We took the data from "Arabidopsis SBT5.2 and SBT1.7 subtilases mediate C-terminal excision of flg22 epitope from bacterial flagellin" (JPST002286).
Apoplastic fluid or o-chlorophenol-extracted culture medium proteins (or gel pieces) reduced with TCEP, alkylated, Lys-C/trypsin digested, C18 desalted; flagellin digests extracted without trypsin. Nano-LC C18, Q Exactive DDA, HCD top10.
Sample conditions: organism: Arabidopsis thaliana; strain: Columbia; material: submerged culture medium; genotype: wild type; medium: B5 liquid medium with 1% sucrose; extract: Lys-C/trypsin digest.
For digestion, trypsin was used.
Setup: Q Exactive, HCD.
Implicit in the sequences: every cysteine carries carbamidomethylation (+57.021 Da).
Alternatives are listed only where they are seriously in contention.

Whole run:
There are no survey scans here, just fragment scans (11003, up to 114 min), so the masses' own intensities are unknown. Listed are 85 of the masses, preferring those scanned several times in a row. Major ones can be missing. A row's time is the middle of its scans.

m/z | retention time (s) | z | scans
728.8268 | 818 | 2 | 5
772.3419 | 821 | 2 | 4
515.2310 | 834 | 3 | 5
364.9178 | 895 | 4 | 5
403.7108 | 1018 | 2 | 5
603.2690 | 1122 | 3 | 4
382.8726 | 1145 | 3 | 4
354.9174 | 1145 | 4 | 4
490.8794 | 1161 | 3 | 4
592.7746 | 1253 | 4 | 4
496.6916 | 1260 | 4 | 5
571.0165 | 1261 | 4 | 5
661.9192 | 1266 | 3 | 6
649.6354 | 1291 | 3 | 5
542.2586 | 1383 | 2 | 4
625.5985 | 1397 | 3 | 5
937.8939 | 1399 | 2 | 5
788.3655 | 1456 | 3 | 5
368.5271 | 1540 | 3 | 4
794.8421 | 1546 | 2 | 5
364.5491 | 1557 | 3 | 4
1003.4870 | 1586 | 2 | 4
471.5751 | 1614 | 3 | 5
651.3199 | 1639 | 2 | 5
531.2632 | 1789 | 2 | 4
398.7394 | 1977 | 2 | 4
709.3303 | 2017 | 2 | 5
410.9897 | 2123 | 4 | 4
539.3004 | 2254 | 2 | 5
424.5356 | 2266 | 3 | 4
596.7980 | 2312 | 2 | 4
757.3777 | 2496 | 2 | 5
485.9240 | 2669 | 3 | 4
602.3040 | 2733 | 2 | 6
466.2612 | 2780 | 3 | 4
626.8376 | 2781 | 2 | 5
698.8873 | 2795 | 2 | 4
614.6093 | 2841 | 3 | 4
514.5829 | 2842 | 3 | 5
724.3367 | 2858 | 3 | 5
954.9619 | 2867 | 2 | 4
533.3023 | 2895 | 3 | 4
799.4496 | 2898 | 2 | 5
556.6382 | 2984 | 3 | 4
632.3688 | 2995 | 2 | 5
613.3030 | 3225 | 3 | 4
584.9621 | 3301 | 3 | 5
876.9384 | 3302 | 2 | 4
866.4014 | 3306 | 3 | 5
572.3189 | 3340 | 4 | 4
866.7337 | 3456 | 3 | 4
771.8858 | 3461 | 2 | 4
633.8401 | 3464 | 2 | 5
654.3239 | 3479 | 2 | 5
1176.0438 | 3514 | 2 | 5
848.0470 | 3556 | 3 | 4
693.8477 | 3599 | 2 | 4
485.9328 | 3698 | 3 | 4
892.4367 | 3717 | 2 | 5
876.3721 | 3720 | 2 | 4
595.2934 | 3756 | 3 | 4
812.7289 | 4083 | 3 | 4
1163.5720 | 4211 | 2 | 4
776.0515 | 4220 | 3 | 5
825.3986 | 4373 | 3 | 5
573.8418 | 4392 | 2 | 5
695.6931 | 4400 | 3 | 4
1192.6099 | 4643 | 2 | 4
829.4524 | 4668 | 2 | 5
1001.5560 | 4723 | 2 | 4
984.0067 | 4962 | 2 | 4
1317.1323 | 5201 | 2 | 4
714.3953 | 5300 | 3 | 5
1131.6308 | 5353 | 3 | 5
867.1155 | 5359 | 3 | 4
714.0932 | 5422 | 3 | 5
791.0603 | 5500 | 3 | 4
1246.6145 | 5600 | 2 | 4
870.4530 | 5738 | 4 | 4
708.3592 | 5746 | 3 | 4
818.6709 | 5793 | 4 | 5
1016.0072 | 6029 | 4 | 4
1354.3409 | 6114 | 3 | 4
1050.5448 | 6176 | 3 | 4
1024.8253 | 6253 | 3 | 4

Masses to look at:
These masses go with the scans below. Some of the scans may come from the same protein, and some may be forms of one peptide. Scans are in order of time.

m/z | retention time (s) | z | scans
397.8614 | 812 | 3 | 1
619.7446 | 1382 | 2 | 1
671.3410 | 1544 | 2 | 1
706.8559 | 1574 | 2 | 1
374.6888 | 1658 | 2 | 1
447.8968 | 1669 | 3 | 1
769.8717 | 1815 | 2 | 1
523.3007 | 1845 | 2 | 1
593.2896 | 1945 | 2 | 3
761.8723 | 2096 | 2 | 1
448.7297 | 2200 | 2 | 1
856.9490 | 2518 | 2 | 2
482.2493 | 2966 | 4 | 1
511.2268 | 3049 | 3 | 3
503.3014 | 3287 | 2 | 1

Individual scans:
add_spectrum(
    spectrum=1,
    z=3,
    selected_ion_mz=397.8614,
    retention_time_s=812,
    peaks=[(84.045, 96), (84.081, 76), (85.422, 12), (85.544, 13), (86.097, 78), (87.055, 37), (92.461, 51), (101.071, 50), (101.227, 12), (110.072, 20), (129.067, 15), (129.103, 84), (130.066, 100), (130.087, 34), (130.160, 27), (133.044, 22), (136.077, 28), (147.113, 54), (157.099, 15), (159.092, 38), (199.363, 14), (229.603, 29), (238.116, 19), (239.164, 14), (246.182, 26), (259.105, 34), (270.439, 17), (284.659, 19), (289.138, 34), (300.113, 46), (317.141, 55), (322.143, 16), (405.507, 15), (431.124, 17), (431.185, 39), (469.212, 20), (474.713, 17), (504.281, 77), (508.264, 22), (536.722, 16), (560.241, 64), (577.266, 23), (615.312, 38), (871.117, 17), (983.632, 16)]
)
Fragment matches:
mz,ion
84.05,imm Q-NH3
129.10,y1-H2O+
504.28,y5+
84.08,imm K-NH3
560.24,b4+
317.14,b2+
147.11,y1+
101.07,imm Q
300.11,b2-NH3+
159.09,imm W
615.31,y6-NH3+
87.06,imm N
130.09,y1-NH3+
259.11,internal-GSN
246.18,y2+
133.04,a1+
Assignment: CRWGQGSNVK
Reliability: 0.95
Other contenders: none close
From: Defensin-like protein 195 (ATTI1, Q42328, Arabidopsis thaliana)

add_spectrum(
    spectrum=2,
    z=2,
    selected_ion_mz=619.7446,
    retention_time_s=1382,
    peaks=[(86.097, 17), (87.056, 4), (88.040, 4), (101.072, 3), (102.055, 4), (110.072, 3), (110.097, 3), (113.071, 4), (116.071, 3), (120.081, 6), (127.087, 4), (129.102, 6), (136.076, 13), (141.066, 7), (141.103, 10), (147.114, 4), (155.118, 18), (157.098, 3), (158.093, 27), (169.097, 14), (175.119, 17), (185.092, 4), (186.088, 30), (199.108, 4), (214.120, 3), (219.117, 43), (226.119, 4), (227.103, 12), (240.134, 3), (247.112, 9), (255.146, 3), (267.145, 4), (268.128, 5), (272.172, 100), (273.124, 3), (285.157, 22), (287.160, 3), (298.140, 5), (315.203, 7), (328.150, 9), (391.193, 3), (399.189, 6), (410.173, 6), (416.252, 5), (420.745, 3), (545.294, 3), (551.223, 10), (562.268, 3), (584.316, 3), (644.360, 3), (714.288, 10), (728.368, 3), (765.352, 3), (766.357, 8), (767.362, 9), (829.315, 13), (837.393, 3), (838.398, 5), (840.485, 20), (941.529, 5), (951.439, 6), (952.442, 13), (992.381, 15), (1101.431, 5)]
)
Fragment matches:
mz,ion
219.12,a2+
158.09,y1-NH3+
175.12,y1+
992.38,y7+
829.32,y6+
136.08,imm Y
551.22,y4+
714.29,y5+
247.11,b2+
410.17,b3+
88.04,imm D
391.19,y3+
273.12,y2-NH3+
Assignment: M(ox)VYDYCTDR
Reliability: 0.99
Other contenders: none close
From: Probable xyloglucan endotransglucosylase/hydrolase protein 6 (XTH6, Q8LF99, Arabidopsis thaliana)

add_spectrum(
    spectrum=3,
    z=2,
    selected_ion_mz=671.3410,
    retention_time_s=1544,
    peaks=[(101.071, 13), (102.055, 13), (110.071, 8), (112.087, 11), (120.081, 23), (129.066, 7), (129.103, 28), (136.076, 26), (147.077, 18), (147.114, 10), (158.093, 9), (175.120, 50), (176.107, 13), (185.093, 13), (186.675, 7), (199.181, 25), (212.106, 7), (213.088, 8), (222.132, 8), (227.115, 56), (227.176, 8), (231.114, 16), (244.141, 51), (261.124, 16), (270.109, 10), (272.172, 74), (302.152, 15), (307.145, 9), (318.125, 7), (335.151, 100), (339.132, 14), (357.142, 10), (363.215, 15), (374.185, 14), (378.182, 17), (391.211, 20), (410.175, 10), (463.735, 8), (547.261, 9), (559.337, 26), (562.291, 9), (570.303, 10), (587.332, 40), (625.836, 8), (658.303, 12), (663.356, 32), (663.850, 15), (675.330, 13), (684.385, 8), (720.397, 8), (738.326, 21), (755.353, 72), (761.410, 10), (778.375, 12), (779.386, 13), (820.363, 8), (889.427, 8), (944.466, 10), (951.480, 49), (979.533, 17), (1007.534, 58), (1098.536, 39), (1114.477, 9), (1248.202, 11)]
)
Fragment matches:
mz,ion
335.15,y2+
755.35,y6+
1007.53,b9+
227.12,b2-NH3+
244.14,b2+
175.12,y1+
951.48,y8+
587.33,b5+
1098.54,y9+
559.34,a5+
120.08,imm F
738.33,y6-NH3+
391.21,b3+
378.18,y6++
363.22,a3+
374.19,b3-NH3+
102.06,imm E
658.30,y5+
112.09,imm R-NH3
570.30,b5-NH3+
158.09,y1-NH3+
684.39,b6+
318.13,y2-NH3+
Assignment: SRFPVPPPECR
Reliability: 0.99
Other contenders: none close
From: Probable xyloglucan endotransglucosylase/hydrolase protein 6 (XTH6, Q8LF99, Arabidopsis thaliana)

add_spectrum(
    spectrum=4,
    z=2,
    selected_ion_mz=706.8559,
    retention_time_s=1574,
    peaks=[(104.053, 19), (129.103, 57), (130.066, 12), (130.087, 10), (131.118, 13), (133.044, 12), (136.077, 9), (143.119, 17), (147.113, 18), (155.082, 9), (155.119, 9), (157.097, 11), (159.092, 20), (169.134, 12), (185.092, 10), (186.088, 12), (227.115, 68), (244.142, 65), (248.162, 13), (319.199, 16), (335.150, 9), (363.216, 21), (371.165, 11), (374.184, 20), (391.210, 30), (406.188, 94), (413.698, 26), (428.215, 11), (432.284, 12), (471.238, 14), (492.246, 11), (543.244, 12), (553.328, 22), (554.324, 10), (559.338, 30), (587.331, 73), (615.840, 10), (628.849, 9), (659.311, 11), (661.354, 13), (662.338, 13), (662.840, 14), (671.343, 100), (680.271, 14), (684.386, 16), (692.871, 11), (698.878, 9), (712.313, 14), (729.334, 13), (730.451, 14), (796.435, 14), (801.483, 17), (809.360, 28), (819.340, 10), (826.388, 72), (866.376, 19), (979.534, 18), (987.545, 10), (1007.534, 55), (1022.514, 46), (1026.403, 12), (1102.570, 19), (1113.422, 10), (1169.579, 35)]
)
Relative to scan 3, the neutral mass is about 71.03 Da heavier. The peaks in common include scan 3's b2+, b3+, b5+, b6+ and b9+. Shifted by that mass, divided by the ion's charge: scan 3's y2+ to 406.19 (y3+ here), y5+ to 729.33 (y6+ here), y6+ to 826.39 (y7+ here), y6++ to 413.70 (y7++ here), y8+ to 1022.51 (y9+ here).
Fragment matches:
mz,ion
406.19,y3+
587.33,b5+
826.39,y7+
227.12,b2-NH3+
244.14,b2+
1007.53,b9+
1022.51,y9+
1169.58,y10+
391.21,b3+
559.34,a5+
809.36,y7-NH3+
413.70,y7++
363.22,a3+
374.18,b3-NH3+
979.53,a9+
684.39,b6+
662.84,b11++ isotope
471.24,b4-NH3+
712.31,y6-NH3+
729.33,y6+
662.34,b11++
133.04,imm C(cam)
Assignment: SRFPVPPPECRA
Reliability: 0.99
Other contenders: none close
From: Probable xyloglucan endotransglucosylase/hydrolase protein 6 (XTH6, Q8LF99, Arabidopsis thaliana)

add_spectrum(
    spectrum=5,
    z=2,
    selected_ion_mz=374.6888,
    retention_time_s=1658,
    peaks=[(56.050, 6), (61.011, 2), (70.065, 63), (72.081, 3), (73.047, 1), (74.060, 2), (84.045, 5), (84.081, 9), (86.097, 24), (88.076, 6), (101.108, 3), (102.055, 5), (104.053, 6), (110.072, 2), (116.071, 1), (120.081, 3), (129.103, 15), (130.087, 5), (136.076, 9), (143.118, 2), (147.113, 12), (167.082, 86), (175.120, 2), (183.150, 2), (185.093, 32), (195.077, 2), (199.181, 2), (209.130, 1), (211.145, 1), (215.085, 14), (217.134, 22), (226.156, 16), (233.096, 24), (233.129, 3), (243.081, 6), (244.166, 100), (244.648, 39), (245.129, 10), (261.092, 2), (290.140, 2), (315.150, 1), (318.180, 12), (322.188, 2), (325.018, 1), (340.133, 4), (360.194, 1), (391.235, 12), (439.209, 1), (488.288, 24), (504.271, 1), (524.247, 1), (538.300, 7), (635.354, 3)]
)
Fragment matches: nothing assigned
Assignment: not identified

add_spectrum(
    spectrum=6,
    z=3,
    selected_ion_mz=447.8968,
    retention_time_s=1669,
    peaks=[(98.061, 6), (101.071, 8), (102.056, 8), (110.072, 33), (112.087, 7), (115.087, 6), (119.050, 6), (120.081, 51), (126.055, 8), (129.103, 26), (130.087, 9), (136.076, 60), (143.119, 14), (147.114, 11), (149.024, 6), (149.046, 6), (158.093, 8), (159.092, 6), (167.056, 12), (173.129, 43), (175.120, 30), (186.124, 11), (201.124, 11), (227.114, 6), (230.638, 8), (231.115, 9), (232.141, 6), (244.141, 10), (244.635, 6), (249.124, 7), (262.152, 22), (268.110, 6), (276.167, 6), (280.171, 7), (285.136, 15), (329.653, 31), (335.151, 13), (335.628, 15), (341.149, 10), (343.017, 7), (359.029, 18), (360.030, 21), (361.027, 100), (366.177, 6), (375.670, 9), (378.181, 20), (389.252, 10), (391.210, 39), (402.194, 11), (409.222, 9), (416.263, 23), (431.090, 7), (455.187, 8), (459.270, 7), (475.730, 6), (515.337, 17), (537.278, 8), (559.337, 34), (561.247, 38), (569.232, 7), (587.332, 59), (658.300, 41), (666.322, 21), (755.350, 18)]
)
The same neutral mass as scan 3, at another charge, but 2 min later. Recurring here: that scan's b2+, b3+, b5+, y1+, y2+, y5+, y6+ and y6++.
Fragment matches:
mz,ion
587.33,b5+
120.08,imm F
658.30,y5+
391.21,b3+
561.25,y4+
559.34,a5+
329.65,y5++
175.12,y1+
378.18,y6++
755.35,y6+
335.15,y2+
244.14,b2+
102.06,imm E
158.09,y1-NH3+
112.09,imm R-NH3
227.11,b2-NH3+
244.64,b4++
Assignment: SRFPVPPPECR
Reliability: 0.99
Other contenders: none close
From: Probable xyloglucan endotransglucosylase/hydrolase protein 6 (XTH6, Q8LF99, Arabidopsis thaliana)

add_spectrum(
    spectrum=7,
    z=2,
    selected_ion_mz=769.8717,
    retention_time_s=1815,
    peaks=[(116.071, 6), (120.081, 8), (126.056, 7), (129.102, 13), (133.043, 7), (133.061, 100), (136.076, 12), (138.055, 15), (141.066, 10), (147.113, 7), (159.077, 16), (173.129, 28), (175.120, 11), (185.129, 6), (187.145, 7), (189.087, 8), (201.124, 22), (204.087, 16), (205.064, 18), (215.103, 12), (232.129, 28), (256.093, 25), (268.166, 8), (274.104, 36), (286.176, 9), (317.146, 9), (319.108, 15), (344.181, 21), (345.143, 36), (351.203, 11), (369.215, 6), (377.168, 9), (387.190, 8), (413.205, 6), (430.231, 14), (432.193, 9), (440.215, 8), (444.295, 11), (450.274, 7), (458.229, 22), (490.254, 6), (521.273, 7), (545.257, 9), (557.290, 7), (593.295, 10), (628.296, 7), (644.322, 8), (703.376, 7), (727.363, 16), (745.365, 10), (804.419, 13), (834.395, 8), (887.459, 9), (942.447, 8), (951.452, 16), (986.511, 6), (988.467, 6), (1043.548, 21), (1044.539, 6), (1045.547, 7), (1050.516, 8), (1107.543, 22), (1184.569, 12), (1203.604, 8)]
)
Fragment matches:
mz,ion
1107.54,y11+
1043.55,y11-CH4SO+
205.06,b2+
951.45,y9+
319.11,b3+
804.42,y8+
444.30,y4+
175.12,y1+
141.07,b2-CH4SO+
887.46,y9-CH4SO+
432.19,b4+
1050.52,y10+
1203.60,y12-NH3+
703.38,y7+
Assignment: M(ox)GNIGVM(ox)TGSDGVIR
Reliability: 0.99
Other contenders: none close
From: Peroxidase 10 (PER10, Q9FX85, Arabidopsis thaliana)

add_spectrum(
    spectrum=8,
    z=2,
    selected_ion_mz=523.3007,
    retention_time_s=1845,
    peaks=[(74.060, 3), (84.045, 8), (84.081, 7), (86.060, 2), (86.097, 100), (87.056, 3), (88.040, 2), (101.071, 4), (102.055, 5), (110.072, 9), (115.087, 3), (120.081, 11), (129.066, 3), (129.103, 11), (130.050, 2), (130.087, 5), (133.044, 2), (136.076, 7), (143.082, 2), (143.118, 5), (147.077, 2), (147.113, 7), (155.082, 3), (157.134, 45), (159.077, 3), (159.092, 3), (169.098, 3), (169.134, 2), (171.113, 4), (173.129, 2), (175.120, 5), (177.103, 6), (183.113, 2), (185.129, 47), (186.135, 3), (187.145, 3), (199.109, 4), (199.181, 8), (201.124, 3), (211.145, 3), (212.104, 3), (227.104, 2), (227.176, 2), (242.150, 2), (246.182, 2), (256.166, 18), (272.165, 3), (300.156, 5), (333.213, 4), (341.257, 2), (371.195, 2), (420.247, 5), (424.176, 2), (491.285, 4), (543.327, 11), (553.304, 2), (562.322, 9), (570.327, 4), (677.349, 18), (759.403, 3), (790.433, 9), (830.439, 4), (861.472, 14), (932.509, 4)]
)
Fragment matches:
mz,ion
86.10,imm L/I
185.13,b2+
157.13,a2+
677.35,y7+
256.17,b3+
861.47,y9+
129.10,y1-H2O+
790.43,y8+
562.32,y6+
147.11,y1+
84.08,imm K-NH3
300.16,internal-ALD
420.25,y4+
130.09,y1-NH3+
932.51,y10+
491.29,y5+
333.21,y3+
115.09,internal-AA-CO
159.08,internal-AS
246.18,y2+
371.20,internal-AALD
143.08,internal-AA
88.04,imm D
Assignment: LAALDAASSVK
Reliability: 0.99
Other contenders: none close
From: Peroxidase 10 (PER10, Q9FX85, Arabidopsis thaliana)

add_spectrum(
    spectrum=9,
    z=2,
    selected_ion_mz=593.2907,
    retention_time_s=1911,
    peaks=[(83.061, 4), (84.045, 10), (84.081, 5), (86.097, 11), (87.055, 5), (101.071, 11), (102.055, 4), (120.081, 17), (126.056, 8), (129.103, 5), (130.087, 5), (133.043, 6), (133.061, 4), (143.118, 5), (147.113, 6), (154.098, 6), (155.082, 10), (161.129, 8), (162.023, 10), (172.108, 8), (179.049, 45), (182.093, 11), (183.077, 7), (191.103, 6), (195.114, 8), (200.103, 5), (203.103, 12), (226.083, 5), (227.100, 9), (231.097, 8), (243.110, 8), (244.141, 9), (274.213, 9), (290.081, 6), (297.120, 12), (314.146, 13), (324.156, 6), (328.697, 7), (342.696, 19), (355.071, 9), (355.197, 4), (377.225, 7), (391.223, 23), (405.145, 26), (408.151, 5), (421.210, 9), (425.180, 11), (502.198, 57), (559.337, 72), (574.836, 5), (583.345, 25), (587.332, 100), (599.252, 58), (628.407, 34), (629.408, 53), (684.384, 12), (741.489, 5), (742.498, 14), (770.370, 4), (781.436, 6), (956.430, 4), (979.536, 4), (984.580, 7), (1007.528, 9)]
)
Relative to scan 3, this peptide measures about 156.10 Da lighter. The peaks in common include that scan's b2+, b5+, b6+ and b9+. Shifted by that mass: scan 3's y2+ to 179.05 (y1+ here), y5+ to 502.20 (y4+ here), y6+ to 599.25 (y5+ here).
Fragment matches:
mz,ion
587.33,b5+
559.34,a5+
599.25,y5+
502.20,y4+
179.05,y1+
405.15,y3+
391.22,b7++
342.70,b6++
120.08,imm F
684.38,b6+
84.05,imm E-H2O
244.14,b2+
1007.53,b9+
421.21,internal-PPPE
195.11,internal-PP
324.16,internal-PPE
133.04,imm C(cam)
290.08,y2-H2O+
781.44,b7+
979.54,a9+
102.06,imm E
Assignment: SRFPVPPPEC
Reliability: 0.99
Other contenders: none close
From: Probable xyloglucan endotransglucosylase/hydrolase protein 6 (XTH6, Q8LF99, Arabidopsis thaliana) (or a close relative)

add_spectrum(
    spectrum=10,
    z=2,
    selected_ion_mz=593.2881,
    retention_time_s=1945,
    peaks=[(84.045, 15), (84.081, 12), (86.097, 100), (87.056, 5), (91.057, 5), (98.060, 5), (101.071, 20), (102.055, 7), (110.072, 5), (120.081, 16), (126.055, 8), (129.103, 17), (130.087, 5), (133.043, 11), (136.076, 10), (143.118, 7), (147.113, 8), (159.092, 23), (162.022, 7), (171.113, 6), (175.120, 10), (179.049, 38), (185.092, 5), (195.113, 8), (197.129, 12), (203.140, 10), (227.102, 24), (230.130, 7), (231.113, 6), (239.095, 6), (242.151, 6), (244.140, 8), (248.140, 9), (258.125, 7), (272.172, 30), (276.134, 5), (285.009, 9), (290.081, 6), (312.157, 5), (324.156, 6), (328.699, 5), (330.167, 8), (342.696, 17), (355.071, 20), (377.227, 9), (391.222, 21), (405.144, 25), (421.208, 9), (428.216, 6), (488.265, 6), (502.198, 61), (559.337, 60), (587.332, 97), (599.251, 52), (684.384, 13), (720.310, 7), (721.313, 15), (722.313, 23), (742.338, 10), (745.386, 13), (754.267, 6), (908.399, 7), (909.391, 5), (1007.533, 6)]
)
The same precursor as scan 9. Shared peaks include scan 9's b6+, b6++, b7++, b9+, y1+, y3+, y4+ and y5+.
Fragment matches:
mz,ion
587.33,b5+
502.20,y4+
559.34,a5+
599.25,y5+
179.05,y1+
405.14,y3+
391.22,b7++
342.70,b6++
120.08,imm F
84.05,imm E-H2O
684.38,b6+
133.04,imm C(cam)
421.21,internal-PPPE
244.14,b2+
102.06,imm E
324.16,internal-PPE
1007.53,b9+
290.08,y2-H2O+
488.27,b4+
Assignment: SRFPVPPPEC
Reliability: 0.99
Other contenders: none close
From: Probable xyloglucan endotransglucosylase/hydrolase protein 6 (XTH6, Q8LF99, Arabidopsis thaliana) (or a close relative)

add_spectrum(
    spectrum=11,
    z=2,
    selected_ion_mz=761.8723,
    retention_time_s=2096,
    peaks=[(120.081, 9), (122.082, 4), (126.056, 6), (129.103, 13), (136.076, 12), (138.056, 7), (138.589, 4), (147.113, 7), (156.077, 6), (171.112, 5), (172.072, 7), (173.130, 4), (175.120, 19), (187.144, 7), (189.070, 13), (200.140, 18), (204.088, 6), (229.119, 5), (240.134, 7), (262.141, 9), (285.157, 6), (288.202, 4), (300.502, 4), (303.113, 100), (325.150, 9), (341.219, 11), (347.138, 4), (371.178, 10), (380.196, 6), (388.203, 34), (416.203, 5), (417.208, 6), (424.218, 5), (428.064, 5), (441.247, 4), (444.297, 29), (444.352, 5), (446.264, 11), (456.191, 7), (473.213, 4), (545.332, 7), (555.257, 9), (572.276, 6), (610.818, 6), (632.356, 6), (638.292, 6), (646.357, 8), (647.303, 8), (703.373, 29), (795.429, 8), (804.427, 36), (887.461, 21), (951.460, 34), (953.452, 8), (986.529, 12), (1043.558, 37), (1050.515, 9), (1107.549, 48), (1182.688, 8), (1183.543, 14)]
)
Relative to scan 7, the neutral mass is about 16.00 Da lighter. The peaks in common include that scan's y1+, y4+, y7+, y8+, y9+, y10+ and y11+. Shifted by that mass: that scan's b2+ to 189.07, b3+ to 303.11, b4+ to 416.20.
Fragment matches:
mz,ion
303.11,b3+
1107.55,y11+
1043.56,y11-CH4SO+
804.43,y8+
388.20,a4+
951.46,y9+
444.30,y4+
703.37,y7+
887.46,y9-CH4SO+
175.12,y1+
189.07,b2+
986.53,y10-CH4SO+
1050.52,y10+
555.26,b6-NH3+
646.36,y6+
172.07,internal-GN
456.19,b5-NH3+
285.16,internal-GNI
572.28,b6+
610.82,y12++
171.11,internal-IG
416.20,b4+
288.20,y2+
473.21,b5+
Assignment: MGNIGVM(ox)TGSDGVIR
Reliability: 0.99
Other contenders: none close
From: Peroxidase 10 (PER10, Q9FX85, Arabidopsis thaliana)

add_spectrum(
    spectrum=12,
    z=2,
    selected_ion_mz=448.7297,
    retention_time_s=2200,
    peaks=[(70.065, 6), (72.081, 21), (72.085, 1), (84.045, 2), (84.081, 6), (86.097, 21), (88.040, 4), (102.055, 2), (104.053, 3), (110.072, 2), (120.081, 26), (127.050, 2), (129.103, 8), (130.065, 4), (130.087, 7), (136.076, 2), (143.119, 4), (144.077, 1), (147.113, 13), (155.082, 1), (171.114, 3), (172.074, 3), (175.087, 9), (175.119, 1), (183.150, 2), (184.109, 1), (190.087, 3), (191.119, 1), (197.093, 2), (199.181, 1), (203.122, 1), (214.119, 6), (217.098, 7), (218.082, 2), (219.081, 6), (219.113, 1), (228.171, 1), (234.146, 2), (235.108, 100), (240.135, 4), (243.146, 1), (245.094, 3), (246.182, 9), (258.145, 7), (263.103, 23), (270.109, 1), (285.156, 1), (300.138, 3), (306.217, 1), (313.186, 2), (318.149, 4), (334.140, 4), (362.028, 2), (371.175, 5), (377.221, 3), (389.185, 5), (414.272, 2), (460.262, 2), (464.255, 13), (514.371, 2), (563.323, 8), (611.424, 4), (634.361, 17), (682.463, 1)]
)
Fragment matches:
mz,ion
235.11,a2+
120.08,imm F
263.10,b2+
72.08,imm V
634.36,y6+
464.26,y4+
147.11,y1+
246.18,y2+
563.32,y5+
129.10,y1-H2O+
258.15,internal-AVS
130.09,y1-NH3+
84.08,imm K-NH3
219.08,internal-SM
389.19,internal-AVSM
240.14,internal-AVS-H2O
334.14,b3+
318.15,internal-VSM
143.12,internal-AV-CO
88.04,a1+
377.22,y3+
104.05,imm M
300.14,internal-VSM-H2O
245.09,b2-H2O+
171.11,internal-AV
228.17,y2-H2O+
219.11,internal-FA
191.12,internal-FA-CO
Assignment: DFAVSMVK
Reliability: 0.99
Other contenders: none close
From: Peroxidase 10 (PER10, Q9FX85, Arabidopsis thaliana)

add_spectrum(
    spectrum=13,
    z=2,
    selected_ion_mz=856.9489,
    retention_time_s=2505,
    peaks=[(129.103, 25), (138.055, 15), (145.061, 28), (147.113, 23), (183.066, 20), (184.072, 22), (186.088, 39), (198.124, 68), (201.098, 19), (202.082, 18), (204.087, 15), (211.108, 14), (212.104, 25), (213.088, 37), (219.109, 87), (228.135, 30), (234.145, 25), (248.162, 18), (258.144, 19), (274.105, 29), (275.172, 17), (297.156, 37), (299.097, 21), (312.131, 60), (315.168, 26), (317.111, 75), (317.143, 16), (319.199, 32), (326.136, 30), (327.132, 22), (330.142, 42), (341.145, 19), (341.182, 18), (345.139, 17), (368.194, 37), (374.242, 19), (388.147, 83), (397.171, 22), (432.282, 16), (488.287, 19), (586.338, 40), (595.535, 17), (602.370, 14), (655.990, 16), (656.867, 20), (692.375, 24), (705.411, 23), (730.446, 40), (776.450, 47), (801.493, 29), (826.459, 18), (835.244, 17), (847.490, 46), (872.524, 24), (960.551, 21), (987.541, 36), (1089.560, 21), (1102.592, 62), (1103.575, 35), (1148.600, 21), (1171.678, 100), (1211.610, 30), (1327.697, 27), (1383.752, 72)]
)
Fragment matches:
mz,ion
1171.68,y12+
1383.75,y14+
312.13,b4-H2O+
776.45,y8+
847.49,y9+
330.14,b4+
586.34,y12++
145.06,b2+
129.10,y1-H2O+
234.15,y2+
692.38,y14++
705.41,y7+
147.11,y1+
184.07,b3-H2O+
327.13,internal-DPN
341.15,internal-QPD
202.08,b3+
Assignment: GSGQPDPNLAASSALLSK
Reliability: 0.90
Other contenders: none close
From: Peroxidase 10 (PER10, Q9FX85, Arabidopsis thaliana)

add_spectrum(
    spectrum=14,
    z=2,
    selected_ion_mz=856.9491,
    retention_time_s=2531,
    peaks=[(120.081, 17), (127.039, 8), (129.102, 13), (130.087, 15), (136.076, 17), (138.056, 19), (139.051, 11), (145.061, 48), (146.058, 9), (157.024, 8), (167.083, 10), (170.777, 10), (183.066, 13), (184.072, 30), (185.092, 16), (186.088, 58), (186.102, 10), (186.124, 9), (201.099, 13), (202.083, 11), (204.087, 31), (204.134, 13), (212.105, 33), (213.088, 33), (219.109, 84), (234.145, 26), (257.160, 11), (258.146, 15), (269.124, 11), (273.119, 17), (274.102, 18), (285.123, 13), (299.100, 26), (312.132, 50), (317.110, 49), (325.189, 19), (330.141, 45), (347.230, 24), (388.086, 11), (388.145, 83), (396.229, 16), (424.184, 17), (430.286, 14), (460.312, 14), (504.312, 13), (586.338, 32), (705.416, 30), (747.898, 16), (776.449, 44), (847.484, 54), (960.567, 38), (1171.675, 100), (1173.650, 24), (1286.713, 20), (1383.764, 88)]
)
Same precursor as scan 13 and at about the same time. The peaks in common include that scan's b4+, y2+, y7+, y8+, y9+, y12+, y12++ and y14+.
Fragment matches:
mz,ion
1171.68,y12+
1383.76,y14+
186.09,internal-GQ
847.48,y9+
312.13,b4-H2O+
145.06,b2+
330.14,b4+
776.45,y8+
960.57,y10+
212.11,internal-PN
213.09,internal-PD
586.34,y12++
184.07,b3-H2O+
705.42,y7+
234.15,y2+
347.23,y3+
1286.71,y13+
325.19,internal-PNL
273.12,internal-SGQ
424.18,internal-PDPN
185.09,internal-PD-CO
747.90,y15-NH3++
130.09,y1-NH3+
460.31,y4+
129.10,y1-H2O+
202.08,b3+
Assignment: GSGQPDPNLAASSALLSK
Reliability: 0.90
Other contenders: none close
From: Peroxidase 10 (PER10, Q9FX85, Arabidopsis thaliana)

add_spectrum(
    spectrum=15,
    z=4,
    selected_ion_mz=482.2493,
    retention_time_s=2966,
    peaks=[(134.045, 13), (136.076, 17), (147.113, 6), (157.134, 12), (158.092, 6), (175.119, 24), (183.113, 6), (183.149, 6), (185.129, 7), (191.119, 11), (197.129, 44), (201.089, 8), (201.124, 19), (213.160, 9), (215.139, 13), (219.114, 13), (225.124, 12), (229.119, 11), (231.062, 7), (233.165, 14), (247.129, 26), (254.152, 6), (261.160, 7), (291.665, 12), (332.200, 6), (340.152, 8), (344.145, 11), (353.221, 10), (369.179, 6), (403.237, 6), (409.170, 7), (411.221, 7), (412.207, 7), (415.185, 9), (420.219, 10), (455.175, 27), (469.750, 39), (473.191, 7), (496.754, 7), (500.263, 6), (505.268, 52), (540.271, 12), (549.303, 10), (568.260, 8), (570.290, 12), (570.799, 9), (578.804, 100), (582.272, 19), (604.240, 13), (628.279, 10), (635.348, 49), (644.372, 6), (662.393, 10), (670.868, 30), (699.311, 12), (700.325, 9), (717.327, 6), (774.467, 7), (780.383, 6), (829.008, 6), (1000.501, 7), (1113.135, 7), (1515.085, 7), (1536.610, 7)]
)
Fragment matches:
mz,ion
578.80,y9++
505.27,y8++
635.35,y10++
469.75,y7++
670.87,y11++
455.18,b4-H2O+
175.12,y1+
201.12,internal-ID-CO
233.17,internal-LF-CO
219.11,internal-FA
215.14,a2+
570.29,y9-NH3++
291.67,y4++
225.12,b2-H2O+
157.13,internal-IA-CO
191.12,internal-FA-CO
344.15,internal-IDD
229.12,internal-ID
420.22,y6++
415.19,internal-DDIA
340.15,b3-H2O+
568.26,b5-H2O+
473.19,b4+
231.06,internal-DD
496.75,y8-NH3++
261.16,internal-LF
185.13,internal-IA
332.20,internal-ALF
403.24,internal-ALFA
158.09,y1-NH3+
Assignment: EIDDIALFAVQEHNRR
Reliability: 0.99
Other contenders: none close
From: Cysteine proteinase inhibitor 7 (CYS7, Q8LC76, Arabidopsis thaliana)

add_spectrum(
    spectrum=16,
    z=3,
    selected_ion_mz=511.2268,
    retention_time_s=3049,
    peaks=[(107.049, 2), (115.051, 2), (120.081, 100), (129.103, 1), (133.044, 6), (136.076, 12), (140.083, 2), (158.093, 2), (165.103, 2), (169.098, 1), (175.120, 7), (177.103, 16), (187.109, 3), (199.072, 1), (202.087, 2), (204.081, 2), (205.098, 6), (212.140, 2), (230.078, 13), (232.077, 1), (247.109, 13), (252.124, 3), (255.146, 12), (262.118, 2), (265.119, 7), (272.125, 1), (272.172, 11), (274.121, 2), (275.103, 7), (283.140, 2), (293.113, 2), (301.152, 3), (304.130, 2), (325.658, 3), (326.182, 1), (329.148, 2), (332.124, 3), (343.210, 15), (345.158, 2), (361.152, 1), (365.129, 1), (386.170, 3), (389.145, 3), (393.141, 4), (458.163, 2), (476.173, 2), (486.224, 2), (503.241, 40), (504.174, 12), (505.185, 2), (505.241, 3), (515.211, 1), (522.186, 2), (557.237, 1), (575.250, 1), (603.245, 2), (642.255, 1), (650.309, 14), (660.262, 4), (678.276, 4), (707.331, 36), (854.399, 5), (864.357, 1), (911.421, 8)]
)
Fragment matches:
mz,ion
120.08,imm F
503.24,y4+
707.33,y6+
177.10,internal-GF-CO
343.21,y3+
650.31,y5+
230.08,internal-GGD
255.15,y2-NH3+
136.08,imm Y
504.17,b5-H2O+
272.17,y2+
911.42,y8+
265.12,a2+
275.10,b2-H2O+
175.12,y1+
205.10,internal-GF
133.04,imm C(cam)
854.40,y7+
660.26,b7-H2O+
678.28,b7+
393.14,internal-YGGD
332.12,b3-H2O+
252.12,y4++
389.15,b4-H2O+
325.66,y5++
158.09,y1-NH3+
329.15,internal-GGDV
115.05,internal-GG
603.25,b6-H2O+
522.19,b5+
204.08,internal-CA-CO
262.12,internal-GFG
293.11,b2+
326.18,y3-NH3+
864.36,b9-H2O+
365.13,internal-GFC
272.13,internal-GDV
232.08,internal-CA
169.10,internal-AP
Assignment: EYGGDVGFGFCAPR
Reliability: 0.99
Other contenders: none close
From: Defensin-like protein 195 (ATTI1, Q42328, Arabidopsis thaliana)

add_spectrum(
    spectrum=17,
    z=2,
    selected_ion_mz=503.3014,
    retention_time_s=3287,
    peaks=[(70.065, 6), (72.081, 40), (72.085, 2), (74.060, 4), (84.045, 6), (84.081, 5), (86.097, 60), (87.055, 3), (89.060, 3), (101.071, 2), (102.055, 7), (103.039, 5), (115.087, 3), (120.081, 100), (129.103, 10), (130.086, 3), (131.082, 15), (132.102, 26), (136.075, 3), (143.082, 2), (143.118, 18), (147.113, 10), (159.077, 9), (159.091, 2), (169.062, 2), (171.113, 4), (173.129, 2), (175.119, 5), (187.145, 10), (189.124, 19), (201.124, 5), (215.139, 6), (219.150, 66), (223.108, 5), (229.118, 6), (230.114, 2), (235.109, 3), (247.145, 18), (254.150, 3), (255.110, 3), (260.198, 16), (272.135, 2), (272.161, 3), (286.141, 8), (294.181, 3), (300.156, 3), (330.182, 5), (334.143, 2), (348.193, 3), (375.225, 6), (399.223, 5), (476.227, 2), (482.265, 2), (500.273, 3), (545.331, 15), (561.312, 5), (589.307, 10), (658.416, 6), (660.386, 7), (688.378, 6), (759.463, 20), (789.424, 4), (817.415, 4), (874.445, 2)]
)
Fragment matches:
mz,ion
120.08,imm F
219.15,a2+
86.10,imm L/I
72.08,imm V
759.46,y7+
247.15,b2+
143.12,internal-LG-CO
260.20,y2+
545.33,y5+
187.15,internal-TL-CO
129.10,y1-H2O+
147.11,y1+
286.14,internal-GLD
229.12,internal-LD
215.14,internal-TL
375.23,y3+
658.42,y6+
330.18,b3-H2O+
201.12,internal-VT
84.08,imm K-NH3
399.22,internal-LGLD
74.06,imm T
171.11,internal-LG
272.16,internal-TLG
348.19,b3+
254.15,internal-TLG-H2O
130.09,y1-NH3+
173.13,internal-VT-CO
Assignment: FVTLGLDLK
Reliability: 0.99
Other contenders: none close
From: Peroxidase 10 (PER10, Q9FX85, Arabidopsis thaliana)

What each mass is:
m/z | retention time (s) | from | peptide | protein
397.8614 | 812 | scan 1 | CRWGQGSNVK | ATTI1
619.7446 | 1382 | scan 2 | M(ox)VYDYCTDR | XTH6
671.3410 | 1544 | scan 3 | SRFPVPPPECR | XTH6
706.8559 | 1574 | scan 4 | SRFPVPPPECRA | XTH6
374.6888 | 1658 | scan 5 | not assigned | -
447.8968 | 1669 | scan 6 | SRFPVPPPECR | XTH6
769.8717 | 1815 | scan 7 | M(ox)GNIGVM(ox)TGSDGVIR | PER10
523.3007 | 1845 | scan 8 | LAALDAASSVK | PER10
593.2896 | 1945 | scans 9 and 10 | SRFPVPPPEC | XTH6 (or a close relative)
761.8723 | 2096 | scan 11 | MGNIGVM(ox)TGSDGVIR | PER10
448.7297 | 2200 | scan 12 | DFAVSMVK | PER10
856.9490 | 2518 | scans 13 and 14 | GSGQPDPNLAASSALLSK | PER10
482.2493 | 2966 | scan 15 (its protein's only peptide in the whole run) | EIDDIALFAVQEHNRR | CYS7 (rests on one peptide)
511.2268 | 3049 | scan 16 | EYGGDVGFGFCAPR | ATTI1
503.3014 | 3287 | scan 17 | FVTLGLDLK | PER10

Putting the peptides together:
- Scans 1 and 16: 2 peptides of Defensin-like protein 195 (ATTI1, Q42328, Arabidopsis thaliana). These scans cover residues 35-48 and 69-78 of its 89 residues.
- Scans 2, 3, 4, 6, 9 and 10: 4 peptides of Probable xyloglucan endotransglucosylase/hydrolase protein 6 (XTH6, Q8LF99, Arabidopsis thaliana). These scans cover residues 272-292 of its 292 residues. 1 of the peptides could also come from a close relative.
- Scans 7, 8, 11, 12, 13, 14 and 17: 5 peptides of Peroxidase 10 (PER10, Q9FX85, Arabidopsis thaliana). These scans cover residues 198-206, 234-251, 266-276 and 321-343 of its 350 residues.